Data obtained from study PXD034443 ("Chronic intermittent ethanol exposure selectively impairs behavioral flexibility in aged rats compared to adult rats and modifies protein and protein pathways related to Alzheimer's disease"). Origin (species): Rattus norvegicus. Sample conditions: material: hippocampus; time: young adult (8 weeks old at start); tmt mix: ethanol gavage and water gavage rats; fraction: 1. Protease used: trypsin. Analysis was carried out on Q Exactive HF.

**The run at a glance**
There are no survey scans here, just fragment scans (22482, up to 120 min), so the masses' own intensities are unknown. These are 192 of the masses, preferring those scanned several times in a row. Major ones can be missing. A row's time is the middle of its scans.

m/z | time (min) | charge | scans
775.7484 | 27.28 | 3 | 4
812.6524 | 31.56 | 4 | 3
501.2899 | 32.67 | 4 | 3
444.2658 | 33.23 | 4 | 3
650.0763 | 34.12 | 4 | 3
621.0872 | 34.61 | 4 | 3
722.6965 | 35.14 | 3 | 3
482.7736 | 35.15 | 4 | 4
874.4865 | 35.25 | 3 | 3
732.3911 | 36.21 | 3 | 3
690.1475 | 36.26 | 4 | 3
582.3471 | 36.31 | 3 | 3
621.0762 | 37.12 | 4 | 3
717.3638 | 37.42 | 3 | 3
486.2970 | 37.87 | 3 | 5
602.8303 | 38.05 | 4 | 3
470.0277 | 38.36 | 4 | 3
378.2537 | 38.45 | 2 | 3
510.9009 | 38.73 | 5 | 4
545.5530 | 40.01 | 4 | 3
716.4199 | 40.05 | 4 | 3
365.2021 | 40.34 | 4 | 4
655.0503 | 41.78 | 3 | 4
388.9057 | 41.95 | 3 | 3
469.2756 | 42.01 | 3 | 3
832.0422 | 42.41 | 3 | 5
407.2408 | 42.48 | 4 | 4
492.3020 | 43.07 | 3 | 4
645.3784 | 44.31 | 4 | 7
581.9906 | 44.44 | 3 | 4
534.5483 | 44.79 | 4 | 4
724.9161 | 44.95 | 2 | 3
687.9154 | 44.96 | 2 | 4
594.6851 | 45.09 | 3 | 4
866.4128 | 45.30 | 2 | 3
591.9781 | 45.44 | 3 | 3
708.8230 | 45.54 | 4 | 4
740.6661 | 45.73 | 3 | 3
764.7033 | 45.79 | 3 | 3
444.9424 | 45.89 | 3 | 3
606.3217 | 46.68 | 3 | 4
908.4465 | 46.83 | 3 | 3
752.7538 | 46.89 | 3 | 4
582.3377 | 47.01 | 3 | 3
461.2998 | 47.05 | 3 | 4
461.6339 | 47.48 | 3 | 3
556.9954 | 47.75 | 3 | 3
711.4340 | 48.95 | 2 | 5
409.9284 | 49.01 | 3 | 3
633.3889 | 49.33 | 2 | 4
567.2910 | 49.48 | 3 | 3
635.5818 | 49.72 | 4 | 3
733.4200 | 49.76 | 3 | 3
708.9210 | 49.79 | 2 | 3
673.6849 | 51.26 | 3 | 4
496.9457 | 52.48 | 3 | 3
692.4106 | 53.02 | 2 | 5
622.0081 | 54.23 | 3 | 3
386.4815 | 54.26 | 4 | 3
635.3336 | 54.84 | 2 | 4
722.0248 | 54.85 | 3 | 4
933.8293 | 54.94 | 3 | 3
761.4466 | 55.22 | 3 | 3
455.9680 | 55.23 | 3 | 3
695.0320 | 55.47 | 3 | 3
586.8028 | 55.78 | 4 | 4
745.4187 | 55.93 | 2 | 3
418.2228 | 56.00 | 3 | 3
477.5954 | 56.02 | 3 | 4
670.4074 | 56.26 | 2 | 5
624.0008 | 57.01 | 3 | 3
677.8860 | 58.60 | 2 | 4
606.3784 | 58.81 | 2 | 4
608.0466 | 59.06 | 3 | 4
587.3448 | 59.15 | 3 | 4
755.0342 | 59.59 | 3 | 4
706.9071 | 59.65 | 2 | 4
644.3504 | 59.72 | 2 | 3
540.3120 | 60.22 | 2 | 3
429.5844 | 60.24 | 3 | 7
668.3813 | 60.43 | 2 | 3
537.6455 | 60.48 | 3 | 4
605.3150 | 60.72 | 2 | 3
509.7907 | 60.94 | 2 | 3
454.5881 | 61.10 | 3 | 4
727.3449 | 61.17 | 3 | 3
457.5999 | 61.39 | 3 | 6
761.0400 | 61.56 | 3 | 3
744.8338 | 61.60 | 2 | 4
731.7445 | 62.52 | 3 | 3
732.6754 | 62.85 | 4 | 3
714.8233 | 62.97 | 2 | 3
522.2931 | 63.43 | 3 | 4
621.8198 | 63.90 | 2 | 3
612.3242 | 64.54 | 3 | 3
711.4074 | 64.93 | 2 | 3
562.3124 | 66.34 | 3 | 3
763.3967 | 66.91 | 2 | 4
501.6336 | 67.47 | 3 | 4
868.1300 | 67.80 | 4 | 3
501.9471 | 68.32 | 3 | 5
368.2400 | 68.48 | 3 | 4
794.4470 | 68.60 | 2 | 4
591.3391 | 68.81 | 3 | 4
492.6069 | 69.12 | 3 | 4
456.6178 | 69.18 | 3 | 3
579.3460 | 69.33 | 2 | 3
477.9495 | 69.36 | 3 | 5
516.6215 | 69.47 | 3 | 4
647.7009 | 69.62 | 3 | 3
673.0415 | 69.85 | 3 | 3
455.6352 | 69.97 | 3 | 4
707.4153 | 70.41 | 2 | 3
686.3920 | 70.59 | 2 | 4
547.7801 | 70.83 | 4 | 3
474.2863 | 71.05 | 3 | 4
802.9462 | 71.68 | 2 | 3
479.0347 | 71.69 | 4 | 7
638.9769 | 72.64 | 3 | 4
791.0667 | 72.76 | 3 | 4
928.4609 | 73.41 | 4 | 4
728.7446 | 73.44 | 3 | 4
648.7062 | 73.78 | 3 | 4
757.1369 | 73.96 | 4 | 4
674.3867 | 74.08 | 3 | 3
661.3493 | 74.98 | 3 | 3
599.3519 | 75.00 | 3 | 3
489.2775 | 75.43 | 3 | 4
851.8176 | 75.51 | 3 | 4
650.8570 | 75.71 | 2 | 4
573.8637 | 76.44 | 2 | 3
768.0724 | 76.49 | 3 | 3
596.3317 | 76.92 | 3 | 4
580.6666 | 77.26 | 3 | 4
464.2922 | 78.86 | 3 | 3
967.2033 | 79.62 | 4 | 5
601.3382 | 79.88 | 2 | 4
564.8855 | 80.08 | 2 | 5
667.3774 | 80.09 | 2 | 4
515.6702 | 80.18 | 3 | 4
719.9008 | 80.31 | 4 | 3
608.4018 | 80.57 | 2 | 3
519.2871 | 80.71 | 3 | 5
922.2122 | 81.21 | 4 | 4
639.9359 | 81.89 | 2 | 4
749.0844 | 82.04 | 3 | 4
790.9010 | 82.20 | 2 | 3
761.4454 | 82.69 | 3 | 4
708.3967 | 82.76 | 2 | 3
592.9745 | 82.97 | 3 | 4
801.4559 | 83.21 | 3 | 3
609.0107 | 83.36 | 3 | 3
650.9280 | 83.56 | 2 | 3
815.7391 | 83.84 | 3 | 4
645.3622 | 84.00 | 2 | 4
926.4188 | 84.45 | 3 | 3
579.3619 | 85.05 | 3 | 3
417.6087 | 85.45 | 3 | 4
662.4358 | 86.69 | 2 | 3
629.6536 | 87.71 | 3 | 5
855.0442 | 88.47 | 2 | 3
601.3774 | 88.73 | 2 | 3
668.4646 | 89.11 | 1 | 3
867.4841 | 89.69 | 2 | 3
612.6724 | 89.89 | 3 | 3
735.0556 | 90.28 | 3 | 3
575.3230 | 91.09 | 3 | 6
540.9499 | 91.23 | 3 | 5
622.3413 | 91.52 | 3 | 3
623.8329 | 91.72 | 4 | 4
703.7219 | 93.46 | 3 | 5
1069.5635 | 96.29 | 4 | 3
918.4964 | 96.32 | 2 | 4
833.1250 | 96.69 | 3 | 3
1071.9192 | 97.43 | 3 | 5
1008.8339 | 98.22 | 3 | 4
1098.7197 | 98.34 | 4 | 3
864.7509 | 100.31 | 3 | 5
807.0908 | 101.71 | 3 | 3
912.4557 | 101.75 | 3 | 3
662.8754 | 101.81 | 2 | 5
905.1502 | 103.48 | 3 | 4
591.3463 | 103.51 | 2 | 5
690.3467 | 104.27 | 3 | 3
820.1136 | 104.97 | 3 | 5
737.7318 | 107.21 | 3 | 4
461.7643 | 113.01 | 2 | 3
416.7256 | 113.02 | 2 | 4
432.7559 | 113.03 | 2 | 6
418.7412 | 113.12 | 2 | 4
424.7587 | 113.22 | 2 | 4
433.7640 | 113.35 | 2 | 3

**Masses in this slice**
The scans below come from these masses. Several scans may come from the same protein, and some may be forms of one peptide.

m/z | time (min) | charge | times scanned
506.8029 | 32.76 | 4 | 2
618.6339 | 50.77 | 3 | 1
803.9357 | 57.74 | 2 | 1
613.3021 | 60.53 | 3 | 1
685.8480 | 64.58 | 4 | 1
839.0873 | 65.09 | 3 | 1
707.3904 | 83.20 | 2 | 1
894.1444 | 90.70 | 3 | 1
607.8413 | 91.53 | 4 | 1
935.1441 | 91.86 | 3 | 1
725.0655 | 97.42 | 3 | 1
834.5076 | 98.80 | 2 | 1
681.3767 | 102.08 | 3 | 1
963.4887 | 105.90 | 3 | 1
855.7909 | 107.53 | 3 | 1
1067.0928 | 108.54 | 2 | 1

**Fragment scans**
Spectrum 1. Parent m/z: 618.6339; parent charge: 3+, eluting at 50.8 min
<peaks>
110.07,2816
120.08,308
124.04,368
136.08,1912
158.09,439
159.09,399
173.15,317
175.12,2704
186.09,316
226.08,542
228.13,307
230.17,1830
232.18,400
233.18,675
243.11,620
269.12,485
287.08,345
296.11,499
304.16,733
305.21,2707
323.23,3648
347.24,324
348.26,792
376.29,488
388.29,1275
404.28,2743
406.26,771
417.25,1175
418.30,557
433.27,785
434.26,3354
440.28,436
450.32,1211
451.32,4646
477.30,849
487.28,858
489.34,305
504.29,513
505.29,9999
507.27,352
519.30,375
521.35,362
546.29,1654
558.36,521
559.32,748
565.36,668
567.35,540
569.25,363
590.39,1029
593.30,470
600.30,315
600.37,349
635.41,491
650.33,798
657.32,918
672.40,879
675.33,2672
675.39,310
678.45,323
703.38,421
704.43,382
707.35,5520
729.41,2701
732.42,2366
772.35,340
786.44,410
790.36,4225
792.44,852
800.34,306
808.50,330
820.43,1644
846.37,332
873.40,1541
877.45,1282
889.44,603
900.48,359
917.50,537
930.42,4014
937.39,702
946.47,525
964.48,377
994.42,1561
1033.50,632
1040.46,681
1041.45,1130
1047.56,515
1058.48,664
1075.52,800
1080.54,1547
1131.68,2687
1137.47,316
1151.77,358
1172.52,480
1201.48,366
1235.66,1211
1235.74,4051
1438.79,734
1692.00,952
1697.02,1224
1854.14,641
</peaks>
Sequences that fit:
- (+304.21)-EAINQGM(+15.99)DEELER	0.99
From: Pyruvate dehydrogenase E1 component subunit beta, mitochondrial (Pdhb, P49432)
What each peak is: 158.09 y1-17, 175.12 y1, 304.16 y2, 305.21 intact tag, 406.26 a1, 417.25 y3, 434.26 b1, 477.30 a2, 487.28 b2-18, 505.29 b2, 546.29 y4, 590.39 a3, 600.37 b3-18, 657.32 y5-18, 675.33 y5, 704.43 a4, 732.42 b4, 772.35 y6-18, 790.36 y6, 873.40 y7-64, 900.48 b6-17, 917.50 b6, 930.42 y8-64, 937.39 y7, 994.42 y8, 1058.48 y9-64, 1172.52 y10-64
Probably co-isolated: (+304.21)-QC(+57.02)GGLGSC(+57.02)YDK(+304.21) (3+), giving 451.32 y1, 593.30 b2, 650.33 b3, 707.35 b4, 729.41 y3, 820.43 b5, 877.45 b6, 889.44 y4, 964.48 b7, 1033.50 y6

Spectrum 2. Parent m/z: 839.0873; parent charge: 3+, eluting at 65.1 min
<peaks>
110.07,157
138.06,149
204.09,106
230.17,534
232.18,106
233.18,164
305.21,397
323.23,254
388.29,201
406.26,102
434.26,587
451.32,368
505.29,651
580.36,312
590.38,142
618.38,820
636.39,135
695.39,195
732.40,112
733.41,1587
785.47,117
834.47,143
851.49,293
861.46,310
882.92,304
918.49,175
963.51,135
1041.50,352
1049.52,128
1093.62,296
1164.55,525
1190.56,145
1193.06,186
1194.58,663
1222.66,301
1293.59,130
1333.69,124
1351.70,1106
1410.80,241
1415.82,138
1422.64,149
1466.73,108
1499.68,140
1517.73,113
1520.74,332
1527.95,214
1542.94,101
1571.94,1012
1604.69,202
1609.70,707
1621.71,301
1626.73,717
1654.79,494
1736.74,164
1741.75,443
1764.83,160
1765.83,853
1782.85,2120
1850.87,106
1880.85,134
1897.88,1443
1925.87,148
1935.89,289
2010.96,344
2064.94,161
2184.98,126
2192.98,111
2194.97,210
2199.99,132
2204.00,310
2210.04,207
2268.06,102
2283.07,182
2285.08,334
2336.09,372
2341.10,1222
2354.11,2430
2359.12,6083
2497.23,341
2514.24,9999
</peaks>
Sequences that fit:
- (+304.21)-EAIN(+0.98)QGMDEELERDEK(+304.21)	0.99
From: Pyruvate dehydrogenase E1 component subunit beta, mitochondrial (Pdhb, P49432)
What each peak is: 305.21 intact tag, 406.26 a1, 434.26 b1, 451.32 y1, 505.29 b2, 580.36 y2, 590.38 a3, 618.38 b3, 695.39 y3, 733.41 b4, 834.47 y4-17, 851.49 y4, 861.46 b5, 882.92 y12-18^2, 918.49 b6, 963.51 y5-17, 1041.50 y15^2, 1049.52 b7, 1093.62 y6, 1164.55 b8, 1222.66 y7, 1293.59 b9, 1333.69 y8-18, 1351.70 y8, 1422.64 b10, 1466.73 y9, 1654.79 y11, 1764.83 y12-18, 1765.83 y12-17, 1782.85 y12, 1880.85 y13-17, 1897.88 y13, 1935.89 b14, 2010.96 y14, 2064.94 b15

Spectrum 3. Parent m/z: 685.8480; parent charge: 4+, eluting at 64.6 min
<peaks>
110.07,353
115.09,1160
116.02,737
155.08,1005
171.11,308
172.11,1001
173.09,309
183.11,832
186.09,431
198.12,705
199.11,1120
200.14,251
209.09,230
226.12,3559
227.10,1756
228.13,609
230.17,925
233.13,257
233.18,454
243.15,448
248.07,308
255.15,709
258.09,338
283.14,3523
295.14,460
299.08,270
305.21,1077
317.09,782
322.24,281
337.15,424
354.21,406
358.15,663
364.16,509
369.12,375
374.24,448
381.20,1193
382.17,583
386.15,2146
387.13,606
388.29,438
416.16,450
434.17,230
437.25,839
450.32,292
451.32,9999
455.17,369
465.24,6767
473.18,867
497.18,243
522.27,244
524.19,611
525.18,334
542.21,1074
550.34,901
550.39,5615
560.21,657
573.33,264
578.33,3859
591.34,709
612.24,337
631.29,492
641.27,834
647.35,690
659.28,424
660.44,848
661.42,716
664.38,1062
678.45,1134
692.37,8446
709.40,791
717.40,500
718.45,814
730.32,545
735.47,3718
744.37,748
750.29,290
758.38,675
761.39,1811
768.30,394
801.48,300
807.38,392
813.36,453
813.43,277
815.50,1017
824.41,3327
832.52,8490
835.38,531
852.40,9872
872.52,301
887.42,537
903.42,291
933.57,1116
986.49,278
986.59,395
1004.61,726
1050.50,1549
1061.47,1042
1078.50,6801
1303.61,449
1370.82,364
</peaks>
Sequences that fit:
- (+304.21)-C(+57.02)LNC(+57.02)PEPQC(+57.02)SSVATPGQVK(+304.21)	0.99
From: E3 ubiquitin-protein ligase RNF14 (Rnf14, A6J3G1)
What each peak is: 155.08 int PG, 171.11 int VA, 173.09 int AT, 186.09 int GQ, 198.12 int PQ-28, 199.11 int TP, 200.14 int LN-28, 209.09 int PE-18, 226.12 int PQ, 227.10 int PE, 228.13 int LN, 248.07 int C(+57.02)S, 258.09 int C(+57.02)P, 283.14 int PGQ, 305.21 intact tag, 369.12 int C(+57.02)PE-18, 386.15 int PQC(+57.02), 387.13 int C(+57.02)PE, 434.17 int C(+57.02)SSV, 437.25 a1, 451.32 y1, 465.24 b1, 473.18 int PQC(+57.02)S, 550.34 a2, 550.39 y2, 560.21 int PQC(+57.02)SS, 578.33 b2, 612.24 int PEPQC(+57.02), 659.28 int PQC(+57.02)SSV, 660.44 y3-18, 661.42 y3-17, 664.38 a3, 678.45 y3, 692.37 b3, 718.45 y4-17, 735.47 y4, 815.50 y5-17, 824.41 a4, 832.52 y5, 835.38 b4-17, 852.40 b4, 933.57 y6, 986.59 y7-18, 1004.61 y7, 1050.50 a6, 1061.47 b6-17, 1078.50 b6, 1303.61 b8

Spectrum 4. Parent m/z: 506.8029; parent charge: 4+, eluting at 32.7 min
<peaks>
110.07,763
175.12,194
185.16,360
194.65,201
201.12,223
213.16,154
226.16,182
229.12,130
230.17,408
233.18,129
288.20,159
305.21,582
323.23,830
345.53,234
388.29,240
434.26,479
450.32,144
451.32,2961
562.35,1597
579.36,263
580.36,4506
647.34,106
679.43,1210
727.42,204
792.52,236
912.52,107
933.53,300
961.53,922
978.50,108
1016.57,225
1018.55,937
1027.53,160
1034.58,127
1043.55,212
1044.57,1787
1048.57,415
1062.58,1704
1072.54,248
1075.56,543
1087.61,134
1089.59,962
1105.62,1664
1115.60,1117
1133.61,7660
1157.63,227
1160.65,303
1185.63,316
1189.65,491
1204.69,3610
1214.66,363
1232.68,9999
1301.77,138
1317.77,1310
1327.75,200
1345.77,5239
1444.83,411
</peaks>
Sequences that fit:
- (+304.21)-EHRPHTAVLVEK(+304.21)	0.99
From: Tripartite motif-containing protein 26 (Trim26, P62603)
What each peak is: 110.07 immonium H, 185.16 int VL-28, 201.12 int VE-28, 213.16 int VL, 226.16 y1^2, 229.12 int VE, 305.21 intact tag, 434.26 b1, 451.32 y1, 562.35 y2-18, 580.36 y2, 679.43 y3, 727.42 b3, 792.52 y4, 933.53 a5, 961.53 b5, 1034.58 a6, 1044.57 b6-18, 1062.58 b6, 1105.62 a7, 1115.60 b7-18, 1133.61 b7, 1204.69 a8, 1214.66 b8-18, 1232.68 b8, 1317.77 a9, 1327.75 b9-18, 1345.77 b9, 1444.83 b10

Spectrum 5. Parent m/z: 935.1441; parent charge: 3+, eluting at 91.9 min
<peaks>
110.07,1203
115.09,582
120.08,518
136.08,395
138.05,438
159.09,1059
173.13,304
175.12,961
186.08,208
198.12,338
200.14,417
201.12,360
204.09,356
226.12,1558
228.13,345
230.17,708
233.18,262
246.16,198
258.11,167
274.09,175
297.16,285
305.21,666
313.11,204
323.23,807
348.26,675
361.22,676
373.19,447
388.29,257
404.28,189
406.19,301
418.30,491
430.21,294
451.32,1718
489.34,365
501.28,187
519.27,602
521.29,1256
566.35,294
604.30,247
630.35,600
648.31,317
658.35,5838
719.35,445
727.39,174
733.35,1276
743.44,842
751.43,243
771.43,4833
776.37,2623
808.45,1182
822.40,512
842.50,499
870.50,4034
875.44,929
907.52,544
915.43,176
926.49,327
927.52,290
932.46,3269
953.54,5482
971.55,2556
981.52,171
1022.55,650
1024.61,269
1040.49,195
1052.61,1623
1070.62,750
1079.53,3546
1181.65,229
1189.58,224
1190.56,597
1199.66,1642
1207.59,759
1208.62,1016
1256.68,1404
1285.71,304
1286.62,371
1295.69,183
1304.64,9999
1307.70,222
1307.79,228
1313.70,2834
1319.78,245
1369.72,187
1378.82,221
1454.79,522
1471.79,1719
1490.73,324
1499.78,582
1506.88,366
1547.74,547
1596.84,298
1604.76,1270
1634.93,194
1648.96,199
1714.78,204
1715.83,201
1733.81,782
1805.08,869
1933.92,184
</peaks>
Sequences that fit:
- (+304.21)-TN(+0.98)HLVTVEGGWPQFGVGAEIC(+57.02)AR	0.98
From: Pyruvate dehydrogenase E1 component subunit beta, mitochondrial (Pdhb, P49432)
What each peak is: 110.07 immonium H, 120.08 immonium F, 159.09 immonium W, 173.13 int VT-28, 175.12 y1, 198.12 int PQ-28, 201.12 int VT, 226.12 int PQ, 228.13 int VGA, 246.16 y2, 258.11 int GAE, 305.21 intact tag, 373.19 int PQF, 406.19 y3, 430.21 int PQFG, 519.27 y4, 521.29 b2, 604.30 y11^2, 630.35 a3, 648.31 y5, 658.35 b3, 719.35 y6, 743.44 a4, 771.43 b4, 776.37 y7, 842.50 a5, 870.50 b5, 875.44 y8, 915.43 y9-17, 932.46 y9, 953.54 b6-18, 971.55 b6, 1052.61 b7-18, 1070.62 b7, 1079.53 y10, 1181.65 b8-18, 1189.58 y11-18, 1190.56 y11-17, 1199.66 b8, 1207.59 y11, 1256.68 b9, 1285.71 a10, 1295.69 b10-18, 1304.64 y12, 1313.70 b10, 1471.79 a11, 1490.73 y13, 1499.78 b11, 1547.74 y14, 1596.84 b12, 1604.76 y15, 1733.81 y16, 1933.92 y18

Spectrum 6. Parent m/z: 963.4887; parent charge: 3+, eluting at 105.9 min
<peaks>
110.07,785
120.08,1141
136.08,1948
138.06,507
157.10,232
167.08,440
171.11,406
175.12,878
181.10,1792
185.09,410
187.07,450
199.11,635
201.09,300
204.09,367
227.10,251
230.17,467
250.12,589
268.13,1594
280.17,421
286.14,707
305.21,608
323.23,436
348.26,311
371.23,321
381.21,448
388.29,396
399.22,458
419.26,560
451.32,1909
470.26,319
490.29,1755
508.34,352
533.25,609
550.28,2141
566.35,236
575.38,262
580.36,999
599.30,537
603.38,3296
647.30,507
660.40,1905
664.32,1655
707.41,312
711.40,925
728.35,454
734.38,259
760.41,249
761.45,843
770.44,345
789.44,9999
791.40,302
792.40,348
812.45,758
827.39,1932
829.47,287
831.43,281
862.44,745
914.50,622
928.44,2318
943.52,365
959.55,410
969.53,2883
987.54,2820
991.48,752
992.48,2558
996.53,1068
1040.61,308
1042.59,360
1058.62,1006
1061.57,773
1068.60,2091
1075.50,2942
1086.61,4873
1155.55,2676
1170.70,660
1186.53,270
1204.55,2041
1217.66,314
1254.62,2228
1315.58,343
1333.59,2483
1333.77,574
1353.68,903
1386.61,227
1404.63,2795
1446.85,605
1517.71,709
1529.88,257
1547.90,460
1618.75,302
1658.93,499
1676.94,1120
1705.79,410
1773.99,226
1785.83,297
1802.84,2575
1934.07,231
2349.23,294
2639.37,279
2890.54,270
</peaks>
Sequences that fit:
- (+304.21)-NAIGEPTVPSTLAEEFTYNPFMR	0.99
From: Hydroxyacylglutathione hydrolase, mitochondrial (Hagh, O35952)
What each peak is: 120.08 immonium F, 136.08 immonium Y, 157.10 int PS-28, 167.08 int PS-18, 171.11 int IG, 175.12 y1, 181.10 int PT-18, 185.09 int PS, 187.07 int GE, 199.11 int PT, 201.09 int AE, 227.10 int EP, 268.13 int PST-18, 286.14 int PST, 305.21 intact tag, 399.22 int PSTL, 419.26 b1, 470.26 int PSTLA, 490.29 b2, 533.25 y4-17, 550.28 y4, 575.38 a3, 599.30 int PSTLAE, 603.38 b3, 647.30 y5-17, 660.40 b4, 664.32 y5, 761.45 a5, 789.44 b5, 827.39 y6, 928.44 y7, 959.55 a7, 969.53 b7-18, 987.54 b7, 1058.62 a8, 1068.60 b8-18, 1075.50 y8, 1086.61 b8, 1186.53 y9-18, 1204.55 y9, 1315.58 y10-18, 1333.59 y10, 1386.61 y11-18, 1404.63 y11, 1517.71 y12, 1618.75 y13, 1705.79 y14, 1802.84 y15

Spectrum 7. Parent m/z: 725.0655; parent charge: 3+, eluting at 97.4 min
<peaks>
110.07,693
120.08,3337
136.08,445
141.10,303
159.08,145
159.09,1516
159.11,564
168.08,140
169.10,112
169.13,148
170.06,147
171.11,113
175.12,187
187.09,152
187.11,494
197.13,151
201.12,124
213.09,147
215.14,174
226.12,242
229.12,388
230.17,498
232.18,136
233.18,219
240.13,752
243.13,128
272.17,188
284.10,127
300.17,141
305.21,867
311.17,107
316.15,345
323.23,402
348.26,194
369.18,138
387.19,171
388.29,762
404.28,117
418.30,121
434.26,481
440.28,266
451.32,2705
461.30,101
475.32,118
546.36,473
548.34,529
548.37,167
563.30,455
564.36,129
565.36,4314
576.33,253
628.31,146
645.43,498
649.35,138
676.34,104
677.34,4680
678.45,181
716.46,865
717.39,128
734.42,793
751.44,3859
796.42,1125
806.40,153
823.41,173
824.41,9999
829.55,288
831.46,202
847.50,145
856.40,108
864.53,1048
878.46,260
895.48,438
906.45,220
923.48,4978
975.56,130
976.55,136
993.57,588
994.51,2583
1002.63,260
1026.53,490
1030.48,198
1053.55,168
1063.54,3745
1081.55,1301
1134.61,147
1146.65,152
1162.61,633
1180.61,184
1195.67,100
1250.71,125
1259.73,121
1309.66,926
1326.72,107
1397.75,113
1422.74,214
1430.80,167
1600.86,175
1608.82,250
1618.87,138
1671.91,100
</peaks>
Sequences that fit:
- (+304.21)-EENFVASVELWNK(+304.21)	0.99
From: a variant or close relative of MAP kinase-activating death domain protein (Madd, O08873)
What each peak is: 120.08 immonium F, 159.08 int AS, 159.09 immonium W, 159.11 int SV-28, 169.10 int SV-18, 171.11 int VA, 187.11 int SV, 201.12 int VE-28, 215.14 int EL-28, 229.12 int VE, 243.13 int EL, 272.17 int LW-28, 300.17 int LW, 305.21 intact tag, 316.15 int SVE, 387.19 int ASVE, 434.26 b1, 451.32 y1, 548.34 y2-17, 563.30 b2, 565.36 y2, 649.35 a3, 677.34 b3, 734.42 y3-17, 751.44 y3, 796.42 a4, 806.40 b4-18, 824.41 b4, 847.50 y4-17, 864.53 y4, 895.48 a5, 906.45 b5-17, 923.48 b5, 975.56 y5-18, 993.57 y5, 994.51 b6, 1053.55 a7, 1063.54 b7-18, 1081.55 b7, 1162.61 b8-18, 1180.61 b8, 1250.71 y8, 1309.66 b9, 1422.74 b10, 1608.82 b11

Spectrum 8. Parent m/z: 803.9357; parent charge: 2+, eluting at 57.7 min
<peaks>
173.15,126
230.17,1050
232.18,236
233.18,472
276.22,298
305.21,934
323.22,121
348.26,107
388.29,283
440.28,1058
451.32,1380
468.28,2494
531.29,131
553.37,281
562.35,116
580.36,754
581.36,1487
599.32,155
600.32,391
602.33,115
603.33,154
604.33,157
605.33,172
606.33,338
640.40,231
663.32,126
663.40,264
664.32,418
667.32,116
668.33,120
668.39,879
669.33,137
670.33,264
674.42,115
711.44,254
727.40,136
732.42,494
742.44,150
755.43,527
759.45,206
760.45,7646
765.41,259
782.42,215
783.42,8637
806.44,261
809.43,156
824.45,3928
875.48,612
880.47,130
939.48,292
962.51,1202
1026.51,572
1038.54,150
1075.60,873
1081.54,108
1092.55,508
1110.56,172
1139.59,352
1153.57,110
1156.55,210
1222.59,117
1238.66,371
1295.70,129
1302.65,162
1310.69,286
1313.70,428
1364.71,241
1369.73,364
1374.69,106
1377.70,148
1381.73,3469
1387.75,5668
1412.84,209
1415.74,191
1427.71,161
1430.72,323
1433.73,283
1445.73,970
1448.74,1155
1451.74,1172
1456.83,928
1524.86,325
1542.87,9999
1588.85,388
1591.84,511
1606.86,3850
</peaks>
Sequences that fit:
- (+304.21)-YLSDPM(+15.99)EK(+304.21)	0.99
From: Synaptoporin (Synpr, P22831)
What each peak is: 305.21 intact tag, 440.28 a1, 451.32 y1, 468.28 b1, 553.37 a2, 562.35 y2-18, 580.36 y2, 581.36 b2, 640.40 a3, 663.40 y3-64, 668.39 b3, 727.40 y3, 755.43 a4, 760.45 y4-64, 765.41 b4-18, 783.42 b4, 806.44 y4-18, 824.45 y4, 875.48 y5-64, 880.47 b5, 939.48 y5, 962.51 y6-64, 1026.51 y6, 1075.60 y7-64, 1092.55 b7-64, 1139.59 y7, 1156.55 b7, 1606.86 p

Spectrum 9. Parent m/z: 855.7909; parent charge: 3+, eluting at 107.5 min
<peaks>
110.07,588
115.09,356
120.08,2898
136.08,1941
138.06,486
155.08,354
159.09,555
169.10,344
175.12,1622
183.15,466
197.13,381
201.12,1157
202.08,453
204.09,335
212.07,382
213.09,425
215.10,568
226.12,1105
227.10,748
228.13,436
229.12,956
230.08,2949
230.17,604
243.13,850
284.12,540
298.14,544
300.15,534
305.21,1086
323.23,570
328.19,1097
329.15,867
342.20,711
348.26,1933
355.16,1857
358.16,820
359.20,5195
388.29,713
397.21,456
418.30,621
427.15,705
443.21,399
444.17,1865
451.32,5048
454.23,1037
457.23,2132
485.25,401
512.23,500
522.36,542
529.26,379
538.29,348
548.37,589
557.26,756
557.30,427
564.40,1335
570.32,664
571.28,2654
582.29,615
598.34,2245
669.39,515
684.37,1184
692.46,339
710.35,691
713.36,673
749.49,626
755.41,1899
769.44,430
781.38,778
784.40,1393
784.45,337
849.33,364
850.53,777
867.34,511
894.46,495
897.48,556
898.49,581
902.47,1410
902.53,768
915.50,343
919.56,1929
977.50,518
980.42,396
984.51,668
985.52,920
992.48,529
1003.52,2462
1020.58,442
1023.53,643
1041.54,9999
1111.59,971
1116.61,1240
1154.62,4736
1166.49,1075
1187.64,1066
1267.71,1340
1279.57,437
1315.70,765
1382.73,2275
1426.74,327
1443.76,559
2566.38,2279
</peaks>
Sequences that fit:
- VDIEVLPQEVQQALTFALPDPSR	0.99
From: MAP kinase-activating death domain protein (Madd, O08873)
What each peak is: 120.08 immonium F, 175.12 y1, 215.10 b2, 328.19 b3, 342.20 int IEV, 355.16 int PQE, 358.16 int DIE, 359.20 y3, 397.21 int ALPD, 454.23 int PQEV, 457.23 b4, 538.29 b5-18, 571.28 y5, 582.29 int PQEVQ, 669.39 b6, 684.37 y6, 710.35 int PQEVQQ, 755.41 y7, 902.47 y8, 985.52 y9-18, 1003.52 y9, 1023.53 b9, 1116.61 y10, 1187.64 y11, 1315.70 y12, 1426.74 y13-17, 1443.76 y13

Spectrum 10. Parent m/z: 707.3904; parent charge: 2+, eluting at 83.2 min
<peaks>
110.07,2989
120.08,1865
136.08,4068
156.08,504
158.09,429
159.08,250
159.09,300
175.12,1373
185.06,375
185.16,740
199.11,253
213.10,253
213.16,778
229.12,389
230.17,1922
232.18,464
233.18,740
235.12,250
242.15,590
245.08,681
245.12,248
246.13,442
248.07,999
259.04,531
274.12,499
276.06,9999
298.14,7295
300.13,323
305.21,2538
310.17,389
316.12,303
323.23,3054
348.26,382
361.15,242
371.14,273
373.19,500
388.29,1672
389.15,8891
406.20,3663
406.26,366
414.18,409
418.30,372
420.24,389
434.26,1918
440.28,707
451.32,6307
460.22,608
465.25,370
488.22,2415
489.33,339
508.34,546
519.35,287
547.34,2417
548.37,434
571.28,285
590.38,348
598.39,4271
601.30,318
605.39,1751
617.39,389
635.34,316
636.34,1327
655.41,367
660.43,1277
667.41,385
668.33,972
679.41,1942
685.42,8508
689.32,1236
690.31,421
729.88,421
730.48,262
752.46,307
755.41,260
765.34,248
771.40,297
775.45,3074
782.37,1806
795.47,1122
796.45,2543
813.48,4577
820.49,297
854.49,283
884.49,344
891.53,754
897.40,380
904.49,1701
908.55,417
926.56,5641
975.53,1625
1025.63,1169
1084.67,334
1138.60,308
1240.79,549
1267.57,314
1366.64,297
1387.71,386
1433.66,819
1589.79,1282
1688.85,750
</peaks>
Sequences that fit:
- DC(+57.02)LVLQSFK(+304.21)	0.99
From: Phosphatidylinositol 4-phosphate 5-kinase type-1 alpha (Pip5k1a, D3ZSI8)
What each peak is: 120.08 immonium F, 185.16 int LV-28, 213.16 int LV, 242.15 int LQ, 246.13 int C(+57.02)L-28, 248.07 a2, 274.12 int C(+57.02)L, 276.06 b2, 305.21 intact tag, 361.15 a3, 371.14 b3-18, 373.19 int C(+57.02)LV, 389.15 b3, 451.32 y1, 460.22 a4, 488.22 b4, 598.39 y2, 601.30 b5, 667.41 y3-18, 685.42 y3, 795.47 y4-18, 796.45 y4-17, 813.48 y4, 908.55 y5-18, 926.56 y5, 1025.63 y6

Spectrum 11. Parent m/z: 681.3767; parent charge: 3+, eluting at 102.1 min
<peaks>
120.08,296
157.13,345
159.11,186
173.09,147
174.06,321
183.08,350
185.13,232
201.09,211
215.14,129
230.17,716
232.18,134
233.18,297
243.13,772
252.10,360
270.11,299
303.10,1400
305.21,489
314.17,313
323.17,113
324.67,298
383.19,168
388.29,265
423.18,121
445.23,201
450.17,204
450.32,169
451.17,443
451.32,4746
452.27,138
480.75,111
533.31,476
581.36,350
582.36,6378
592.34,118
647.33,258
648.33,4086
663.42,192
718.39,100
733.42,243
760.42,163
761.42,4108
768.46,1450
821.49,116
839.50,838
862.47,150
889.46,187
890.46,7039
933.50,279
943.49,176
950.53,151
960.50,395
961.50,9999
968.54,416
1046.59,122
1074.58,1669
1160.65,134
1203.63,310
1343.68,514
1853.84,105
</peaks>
Sequences that fit:
- (+304.21)-PMDIEAIEASVMK(+304.21)	0.99
From: Pyruvate dehydrogenase E1 component subunit beta, mitochondrial (Pdhb, P49432)
What each peak is: 157.13 int AI-28, 173.09 int EA-28, 183.08 int EA-18, 185.13 int AI, 201.09 int EA, 215.14 int IE-28, 243.13 int IE, 305.21 intact tag, 314.17 int IEA, 451.32 y1, 533.31 b2, 582.36 y2, 648.33 b3, 663.42 y3-18, 733.42 a4, 761.42 b4, 768.46 y4, 821.49 y5-18, 839.50 y5, 862.47 a5, 890.46 b5, 933.50 a6, 943.49 b6-18, 950.53 y6-18, 961.50 b6, 968.54 y6, 1046.59 a7, 1074.58 b7, 1203.63 b8, 1343.68 b10-18

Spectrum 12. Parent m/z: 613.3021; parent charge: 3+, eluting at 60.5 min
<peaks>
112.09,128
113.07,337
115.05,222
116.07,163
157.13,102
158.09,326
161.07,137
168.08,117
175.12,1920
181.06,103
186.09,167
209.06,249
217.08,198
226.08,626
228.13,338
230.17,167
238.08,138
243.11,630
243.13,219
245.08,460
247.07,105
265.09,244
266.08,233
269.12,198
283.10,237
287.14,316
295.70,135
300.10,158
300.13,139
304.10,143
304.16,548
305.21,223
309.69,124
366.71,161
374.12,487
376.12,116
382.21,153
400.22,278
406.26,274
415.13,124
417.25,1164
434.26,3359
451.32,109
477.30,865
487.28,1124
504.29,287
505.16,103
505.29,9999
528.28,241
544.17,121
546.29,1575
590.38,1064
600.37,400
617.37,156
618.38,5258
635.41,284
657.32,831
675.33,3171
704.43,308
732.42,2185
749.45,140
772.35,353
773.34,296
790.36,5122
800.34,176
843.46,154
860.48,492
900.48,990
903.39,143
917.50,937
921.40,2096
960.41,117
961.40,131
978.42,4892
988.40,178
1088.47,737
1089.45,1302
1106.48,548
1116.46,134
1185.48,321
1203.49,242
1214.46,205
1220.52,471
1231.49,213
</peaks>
Against scan 1, this peptide measures about 16.00 Da lighter. The peaks in common include scan 1's b4, b6, y1, y2, y3, y4, y5 and y6. Shifted by that mass: that scan's y7 to 921.40, y8 to 978.42.
Sequences that fit:
- (+304.21)-EAINQGMDEELER	0.99
From: Pyruvate dehydrogenase E1 component subunit beta, mitochondrial (Pdhb, P49432)
What each peak is: 112.09 immonium R-17, 158.09 y1-17, 175.12 y1, 186.09 int QG, 217.08 int DE-28, 228.13 int IN, 243.11 int NQ, 243.13 int EL, 245.08 int DE, 247.07 int MD, 287.14 y2-17, 300.13 int NQG, 304.10 int GMD, 304.16 y2, 305.21 intact tag, 374.12 int DEE, 376.12 int MDE, 400.22 y3-17, 406.26 a1, 417.25 y3, 434.26 b1, 477.30 a2, 487.28 b2-18, 505.16 int MDEE, 505.29 b2, 528.28 y4-18, 546.29 y4, 590.38 a3, 600.37 b3-18, 618.38 b3, 657.32 y5-18, 675.33 y5, 704.43 a4, 732.42 b4, 772.35 y6-18, 773.34 y6-17, 790.36 y6, 843.46 b5-17, 860.48 b5, 900.48 b6-17, 903.39 y7-18, 917.50 b6, 921.40 y7, 960.41 y8-18, 961.40 y8-17, 978.42 y8, 1088.47 y9-18, 1089.45 y9-17, 1106.48 y9, 1203.49 y10-17, 1220.52 y10

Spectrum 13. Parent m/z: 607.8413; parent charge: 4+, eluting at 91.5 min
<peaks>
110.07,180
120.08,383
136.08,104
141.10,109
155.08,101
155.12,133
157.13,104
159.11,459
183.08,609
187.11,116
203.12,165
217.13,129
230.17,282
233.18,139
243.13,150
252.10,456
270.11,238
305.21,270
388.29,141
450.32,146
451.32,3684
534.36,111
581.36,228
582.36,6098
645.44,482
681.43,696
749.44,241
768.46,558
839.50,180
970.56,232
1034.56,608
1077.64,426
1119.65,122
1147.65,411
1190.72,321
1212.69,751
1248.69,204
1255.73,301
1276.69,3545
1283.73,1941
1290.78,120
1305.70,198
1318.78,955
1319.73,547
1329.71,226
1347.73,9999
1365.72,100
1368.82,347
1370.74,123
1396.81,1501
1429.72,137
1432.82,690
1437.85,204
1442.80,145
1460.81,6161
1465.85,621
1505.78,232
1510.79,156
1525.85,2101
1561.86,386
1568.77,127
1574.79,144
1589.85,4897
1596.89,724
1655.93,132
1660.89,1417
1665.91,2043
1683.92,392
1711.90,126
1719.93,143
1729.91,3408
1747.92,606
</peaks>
Relative to scan 11, this peptide measures about 386.23 Da heavier. The peaks in common include that scan's y1, y2, y4 and y5. Moved by the same mass: that scan's b3 to 1034.56 (b6 here), b4 to 1147.65 (b7 here), b5 to 1276.69 (b8 here), b6 to 1347.73 (b9 here), b7 to 1460.81 (b10 here).
Sequences that fit:
- (+304.21)-TIRPM(+15.99)DIEAIEASVMK(+304.21)	0.99
From: Pyruvate dehydrogenase E1 component subunit beta, mitochondrial (Pdhb, P49432)
What each peak is: 159.11 int SV-28, 187.11 int SV, 243.13 int IE, 305.21 intact tag, 451.32 y1, 582.36 y2, 681.43 y3, 768.46 y4, 839.50 y5, 970.56 b6-64, 1034.56 b6, 1119.65 a7, 1147.65 b7, 1212.69 b8-64, 1248.69 a8, 1276.69 b8, 1283.73 b9-64, 1319.73 a9, 1329.71 b9-18, 1347.73 b9, 1396.81 b10-64, 1432.82 a10, 1442.80 b10-18, 1460.81 b10, 1525.85 b11-64, 1561.86 a11, 1589.85 b11, 1596.89 b12-64, 1660.89 b12, 1683.92 b13-64, 1719.93 a13, 1729.91 b13-18, 1747.92 b13

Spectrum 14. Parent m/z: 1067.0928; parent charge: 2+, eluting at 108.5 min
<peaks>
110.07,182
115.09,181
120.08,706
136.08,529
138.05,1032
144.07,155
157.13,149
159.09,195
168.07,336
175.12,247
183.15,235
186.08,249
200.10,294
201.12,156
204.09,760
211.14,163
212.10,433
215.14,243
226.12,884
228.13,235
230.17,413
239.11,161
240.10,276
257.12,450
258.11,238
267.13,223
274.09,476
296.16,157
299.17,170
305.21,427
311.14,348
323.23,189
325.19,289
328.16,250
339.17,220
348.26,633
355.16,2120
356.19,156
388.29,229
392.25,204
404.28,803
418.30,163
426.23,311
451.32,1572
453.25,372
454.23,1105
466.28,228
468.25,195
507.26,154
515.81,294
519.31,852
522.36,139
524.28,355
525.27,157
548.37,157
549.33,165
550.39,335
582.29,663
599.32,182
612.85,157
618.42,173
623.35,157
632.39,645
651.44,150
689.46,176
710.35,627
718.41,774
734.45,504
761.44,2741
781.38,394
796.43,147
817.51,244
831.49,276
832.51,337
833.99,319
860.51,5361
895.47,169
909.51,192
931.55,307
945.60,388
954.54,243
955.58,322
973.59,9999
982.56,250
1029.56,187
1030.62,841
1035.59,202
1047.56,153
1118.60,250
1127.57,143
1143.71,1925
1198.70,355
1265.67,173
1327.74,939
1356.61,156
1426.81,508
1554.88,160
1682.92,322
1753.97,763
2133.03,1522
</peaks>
Sequences that fit:
- (+304.21)-VDIEVLPQEVQQALTF	0.99
From: MAP kinase-activating death domain protein (Madd, O08873)
What each peak is: 120.08 immonium F, 183.15 int LP-28, 200.10 int QA, 211.14 int LP, 215.14 int LT, 226.12 int PQ, 228.13 int VQ, 240.10 int QE-18, 257.12 int QQ, 258.11 int QE, 267.13 y2, 305.21 intact tag, 328.16 int QQA, 355.16 int PQE, 356.19 int VQQ, 404.28 b1, 454.23 int PQEV, 468.25 int LPQE, 519.31 b2, 582.29 int PQEVQ, 632.39 b3, 710.35 int PQEVQQ, 761.44 b4, 832.51 a5, 860.51 b5, 945.60 a6, 955.58 b6-18, 973.59 b6, 1198.70 b8, 1327.74 b9, 1426.81 b10, 1554.88 b11, 1682.92 b12, 1753.97 b13

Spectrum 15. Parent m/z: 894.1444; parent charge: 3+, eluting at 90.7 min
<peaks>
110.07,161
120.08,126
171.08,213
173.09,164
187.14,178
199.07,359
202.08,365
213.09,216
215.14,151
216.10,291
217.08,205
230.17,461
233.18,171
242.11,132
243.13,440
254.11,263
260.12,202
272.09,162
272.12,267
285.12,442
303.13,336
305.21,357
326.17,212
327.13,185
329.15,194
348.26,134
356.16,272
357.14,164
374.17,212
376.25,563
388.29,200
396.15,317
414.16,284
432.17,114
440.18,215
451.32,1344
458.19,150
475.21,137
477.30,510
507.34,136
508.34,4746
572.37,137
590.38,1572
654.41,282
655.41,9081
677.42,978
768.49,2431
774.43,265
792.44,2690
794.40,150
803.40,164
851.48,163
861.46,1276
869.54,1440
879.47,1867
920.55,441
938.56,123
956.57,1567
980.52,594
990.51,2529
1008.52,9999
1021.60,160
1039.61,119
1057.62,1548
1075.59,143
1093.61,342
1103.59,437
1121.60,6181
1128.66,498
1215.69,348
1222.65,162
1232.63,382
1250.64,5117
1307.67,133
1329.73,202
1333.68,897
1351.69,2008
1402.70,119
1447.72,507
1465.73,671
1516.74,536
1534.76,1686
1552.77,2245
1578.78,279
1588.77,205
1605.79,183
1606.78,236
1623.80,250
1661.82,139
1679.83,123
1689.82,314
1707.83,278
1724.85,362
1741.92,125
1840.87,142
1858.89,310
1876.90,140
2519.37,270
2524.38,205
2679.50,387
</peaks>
Sequences that fit:
- (+304.21)-ATLSDSEIETNSATSTIFGK(+304.21)	0.99
From: MAP kinase-activating death domain protein (Madd, O08873)
What each peak is: 120.08 immonium F, 173.09 int AT, 187.14 int TL-28, 199.07 int SE-18, 202.08 int NS, 215.14 int TL, 216.10 int TN, 217.08 int SE, 242.11 int SAT-18, 243.13 int EI, 260.12 int SAT, 285.12 int TNS-18, 303.13 int TNS, 305.21 intact tag, 348.26 a1, 374.17 int TNSA, 376.25 b1, 432.17 int ETNS, 451.32 y1, 477.30 b2, 508.34 y2, 572.37 b3-18, 590.38 b3, 655.41 y3, 677.42 b4, 768.49 y4, 774.43 b5-18, 792.44 b5, 851.48 a6, 861.46 b6-18, 869.54 y5, 879.47 b6, 938.56 y6-18, 956.57 y6, 980.52 a7, 990.51 b7-18, 1008.52 b7, 1039.61 y7-18, 1057.62 y7, 1093.61 a8, 1103.59 b8-18, 1121.60 b8, 1128.66 y8, 1215.69 y9, 1222.65 a9, 1232.63 b9-18, 1250.64 b9, 1329.73 y10, 1333.68 b10-18, 1351.69 b10, 1447.72 b11-18, 1465.73 b11, 1534.76 b12-18, 1552.77 b12, 1605.79 b13-18, 1606.78 b13-17, 1623.80 b13, 1707.83 b14-17, 1724.85 b14

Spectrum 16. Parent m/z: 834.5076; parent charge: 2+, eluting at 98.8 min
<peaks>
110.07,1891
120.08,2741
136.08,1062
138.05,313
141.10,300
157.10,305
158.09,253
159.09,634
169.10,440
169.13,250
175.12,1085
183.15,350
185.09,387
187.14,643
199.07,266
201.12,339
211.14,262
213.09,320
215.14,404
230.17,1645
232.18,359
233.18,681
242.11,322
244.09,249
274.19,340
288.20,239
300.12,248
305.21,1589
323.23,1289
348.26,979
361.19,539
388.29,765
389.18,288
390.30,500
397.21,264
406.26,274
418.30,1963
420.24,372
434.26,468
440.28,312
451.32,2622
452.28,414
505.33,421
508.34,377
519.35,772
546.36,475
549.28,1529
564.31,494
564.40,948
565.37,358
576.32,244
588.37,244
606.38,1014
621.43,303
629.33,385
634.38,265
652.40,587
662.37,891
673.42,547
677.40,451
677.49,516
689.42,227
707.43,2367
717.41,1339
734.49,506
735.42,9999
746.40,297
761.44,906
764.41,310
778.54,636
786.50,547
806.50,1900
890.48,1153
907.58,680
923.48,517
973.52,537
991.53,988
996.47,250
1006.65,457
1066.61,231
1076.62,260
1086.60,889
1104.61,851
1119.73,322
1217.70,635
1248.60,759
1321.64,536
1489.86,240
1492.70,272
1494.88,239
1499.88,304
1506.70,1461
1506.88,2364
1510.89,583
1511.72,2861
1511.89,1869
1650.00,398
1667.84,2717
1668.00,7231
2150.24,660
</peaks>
Sequences that fit:
- (+304.21)-EDIVETLLK(+304.21)	0.99
From: Guanylate-binding protein 2 (Gbp2, Q63663)
What each peak is: 305.21 intact tag, 406.26 a1, 434.26 b1, 451.32 y1, 549.28 b2, 564.40 y2, 662.37 b3, 677.49 y3, 761.44 b4, 778.54 y4, 890.48 b5, 907.58 y5, 973.52 b6-18, 991.53 b6, 1006.65 y6, 1076.62 a7, 1086.60 b7-18, 1104.61 b7, 1119.73 y7, 1217.70 b8, 1668.00 p

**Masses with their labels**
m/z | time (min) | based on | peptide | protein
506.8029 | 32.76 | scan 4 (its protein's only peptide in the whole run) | (+304.21)-EHRPHTAVLVEK(+304.21) | Trim26 (rests on one peptide)
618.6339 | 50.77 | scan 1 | (+304.21)-EAINQGM(+15.99)DEELER | Pdhb
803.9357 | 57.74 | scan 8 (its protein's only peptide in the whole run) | (+304.21)-YLSDPM(+15.99)EK(+304.21) | Synpr (rests on one peptide)
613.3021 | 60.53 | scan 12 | (+304.21)-EAINQGMDEELER | Pdhb
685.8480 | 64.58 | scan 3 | (+304.21)-C(+57.02)LNC(+57.02)PEPQC(+57.02)SSVATPGQVK(+304.21) | Rnf14
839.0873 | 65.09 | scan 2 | (+304.21)-EAIN(+0.98)QGMDEELERDEK(+304.21) | Pdhb
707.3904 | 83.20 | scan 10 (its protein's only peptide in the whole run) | DC(+57.02)LVLQSFK(+304.21) | Pip5k1a (rests on one peptide)
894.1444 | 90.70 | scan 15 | (+304.21)-ATLSDSEIETNSATSTIFGK(+304.21) | Madd
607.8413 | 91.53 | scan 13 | (+304.21)-TIRPM(+15.99)DIEAIEASVMK(+304.21) | Pdhb
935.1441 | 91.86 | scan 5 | (+304.21)-TN(+0.98)HLVTVEGGWPQFGVGAEIC(+57.02)AR | Pdhb
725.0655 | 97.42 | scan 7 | (+304.21)-EENFVASVELWNK(+304.21) | a variant or close relative of Madd
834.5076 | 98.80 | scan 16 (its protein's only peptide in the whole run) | (+304.21)-EDIVETLLK(+304.21) | Gbp2 (rests on one peptide)
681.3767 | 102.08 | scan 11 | (+304.21)-PMDIEAIEASVMK(+304.21) | Pdhb
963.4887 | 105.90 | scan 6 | (+304.21)-NAIGEPTVPSTLAEEFTYNPFMR | Hagh
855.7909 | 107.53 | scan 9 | VDIEVLPQEVQQALTFALPDPSR | Madd
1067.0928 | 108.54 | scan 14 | (+304.21)-VDIEVLPQEVQQALTF | Madd

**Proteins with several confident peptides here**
- Scans 1, 2, 5, 11, 12 and 13: 5 peptides of Pyruvate dehydrogenase E1 component subunit beta, mitochondrial (Pdhb, P49432). These scans cover residues 37-52 and 270-308 of its 359 residues.
- Scans 7, 9, 14 and 15: 4 peptides of MAP kinase-activating death domain protein (Madd, O08873) or of its close relatives.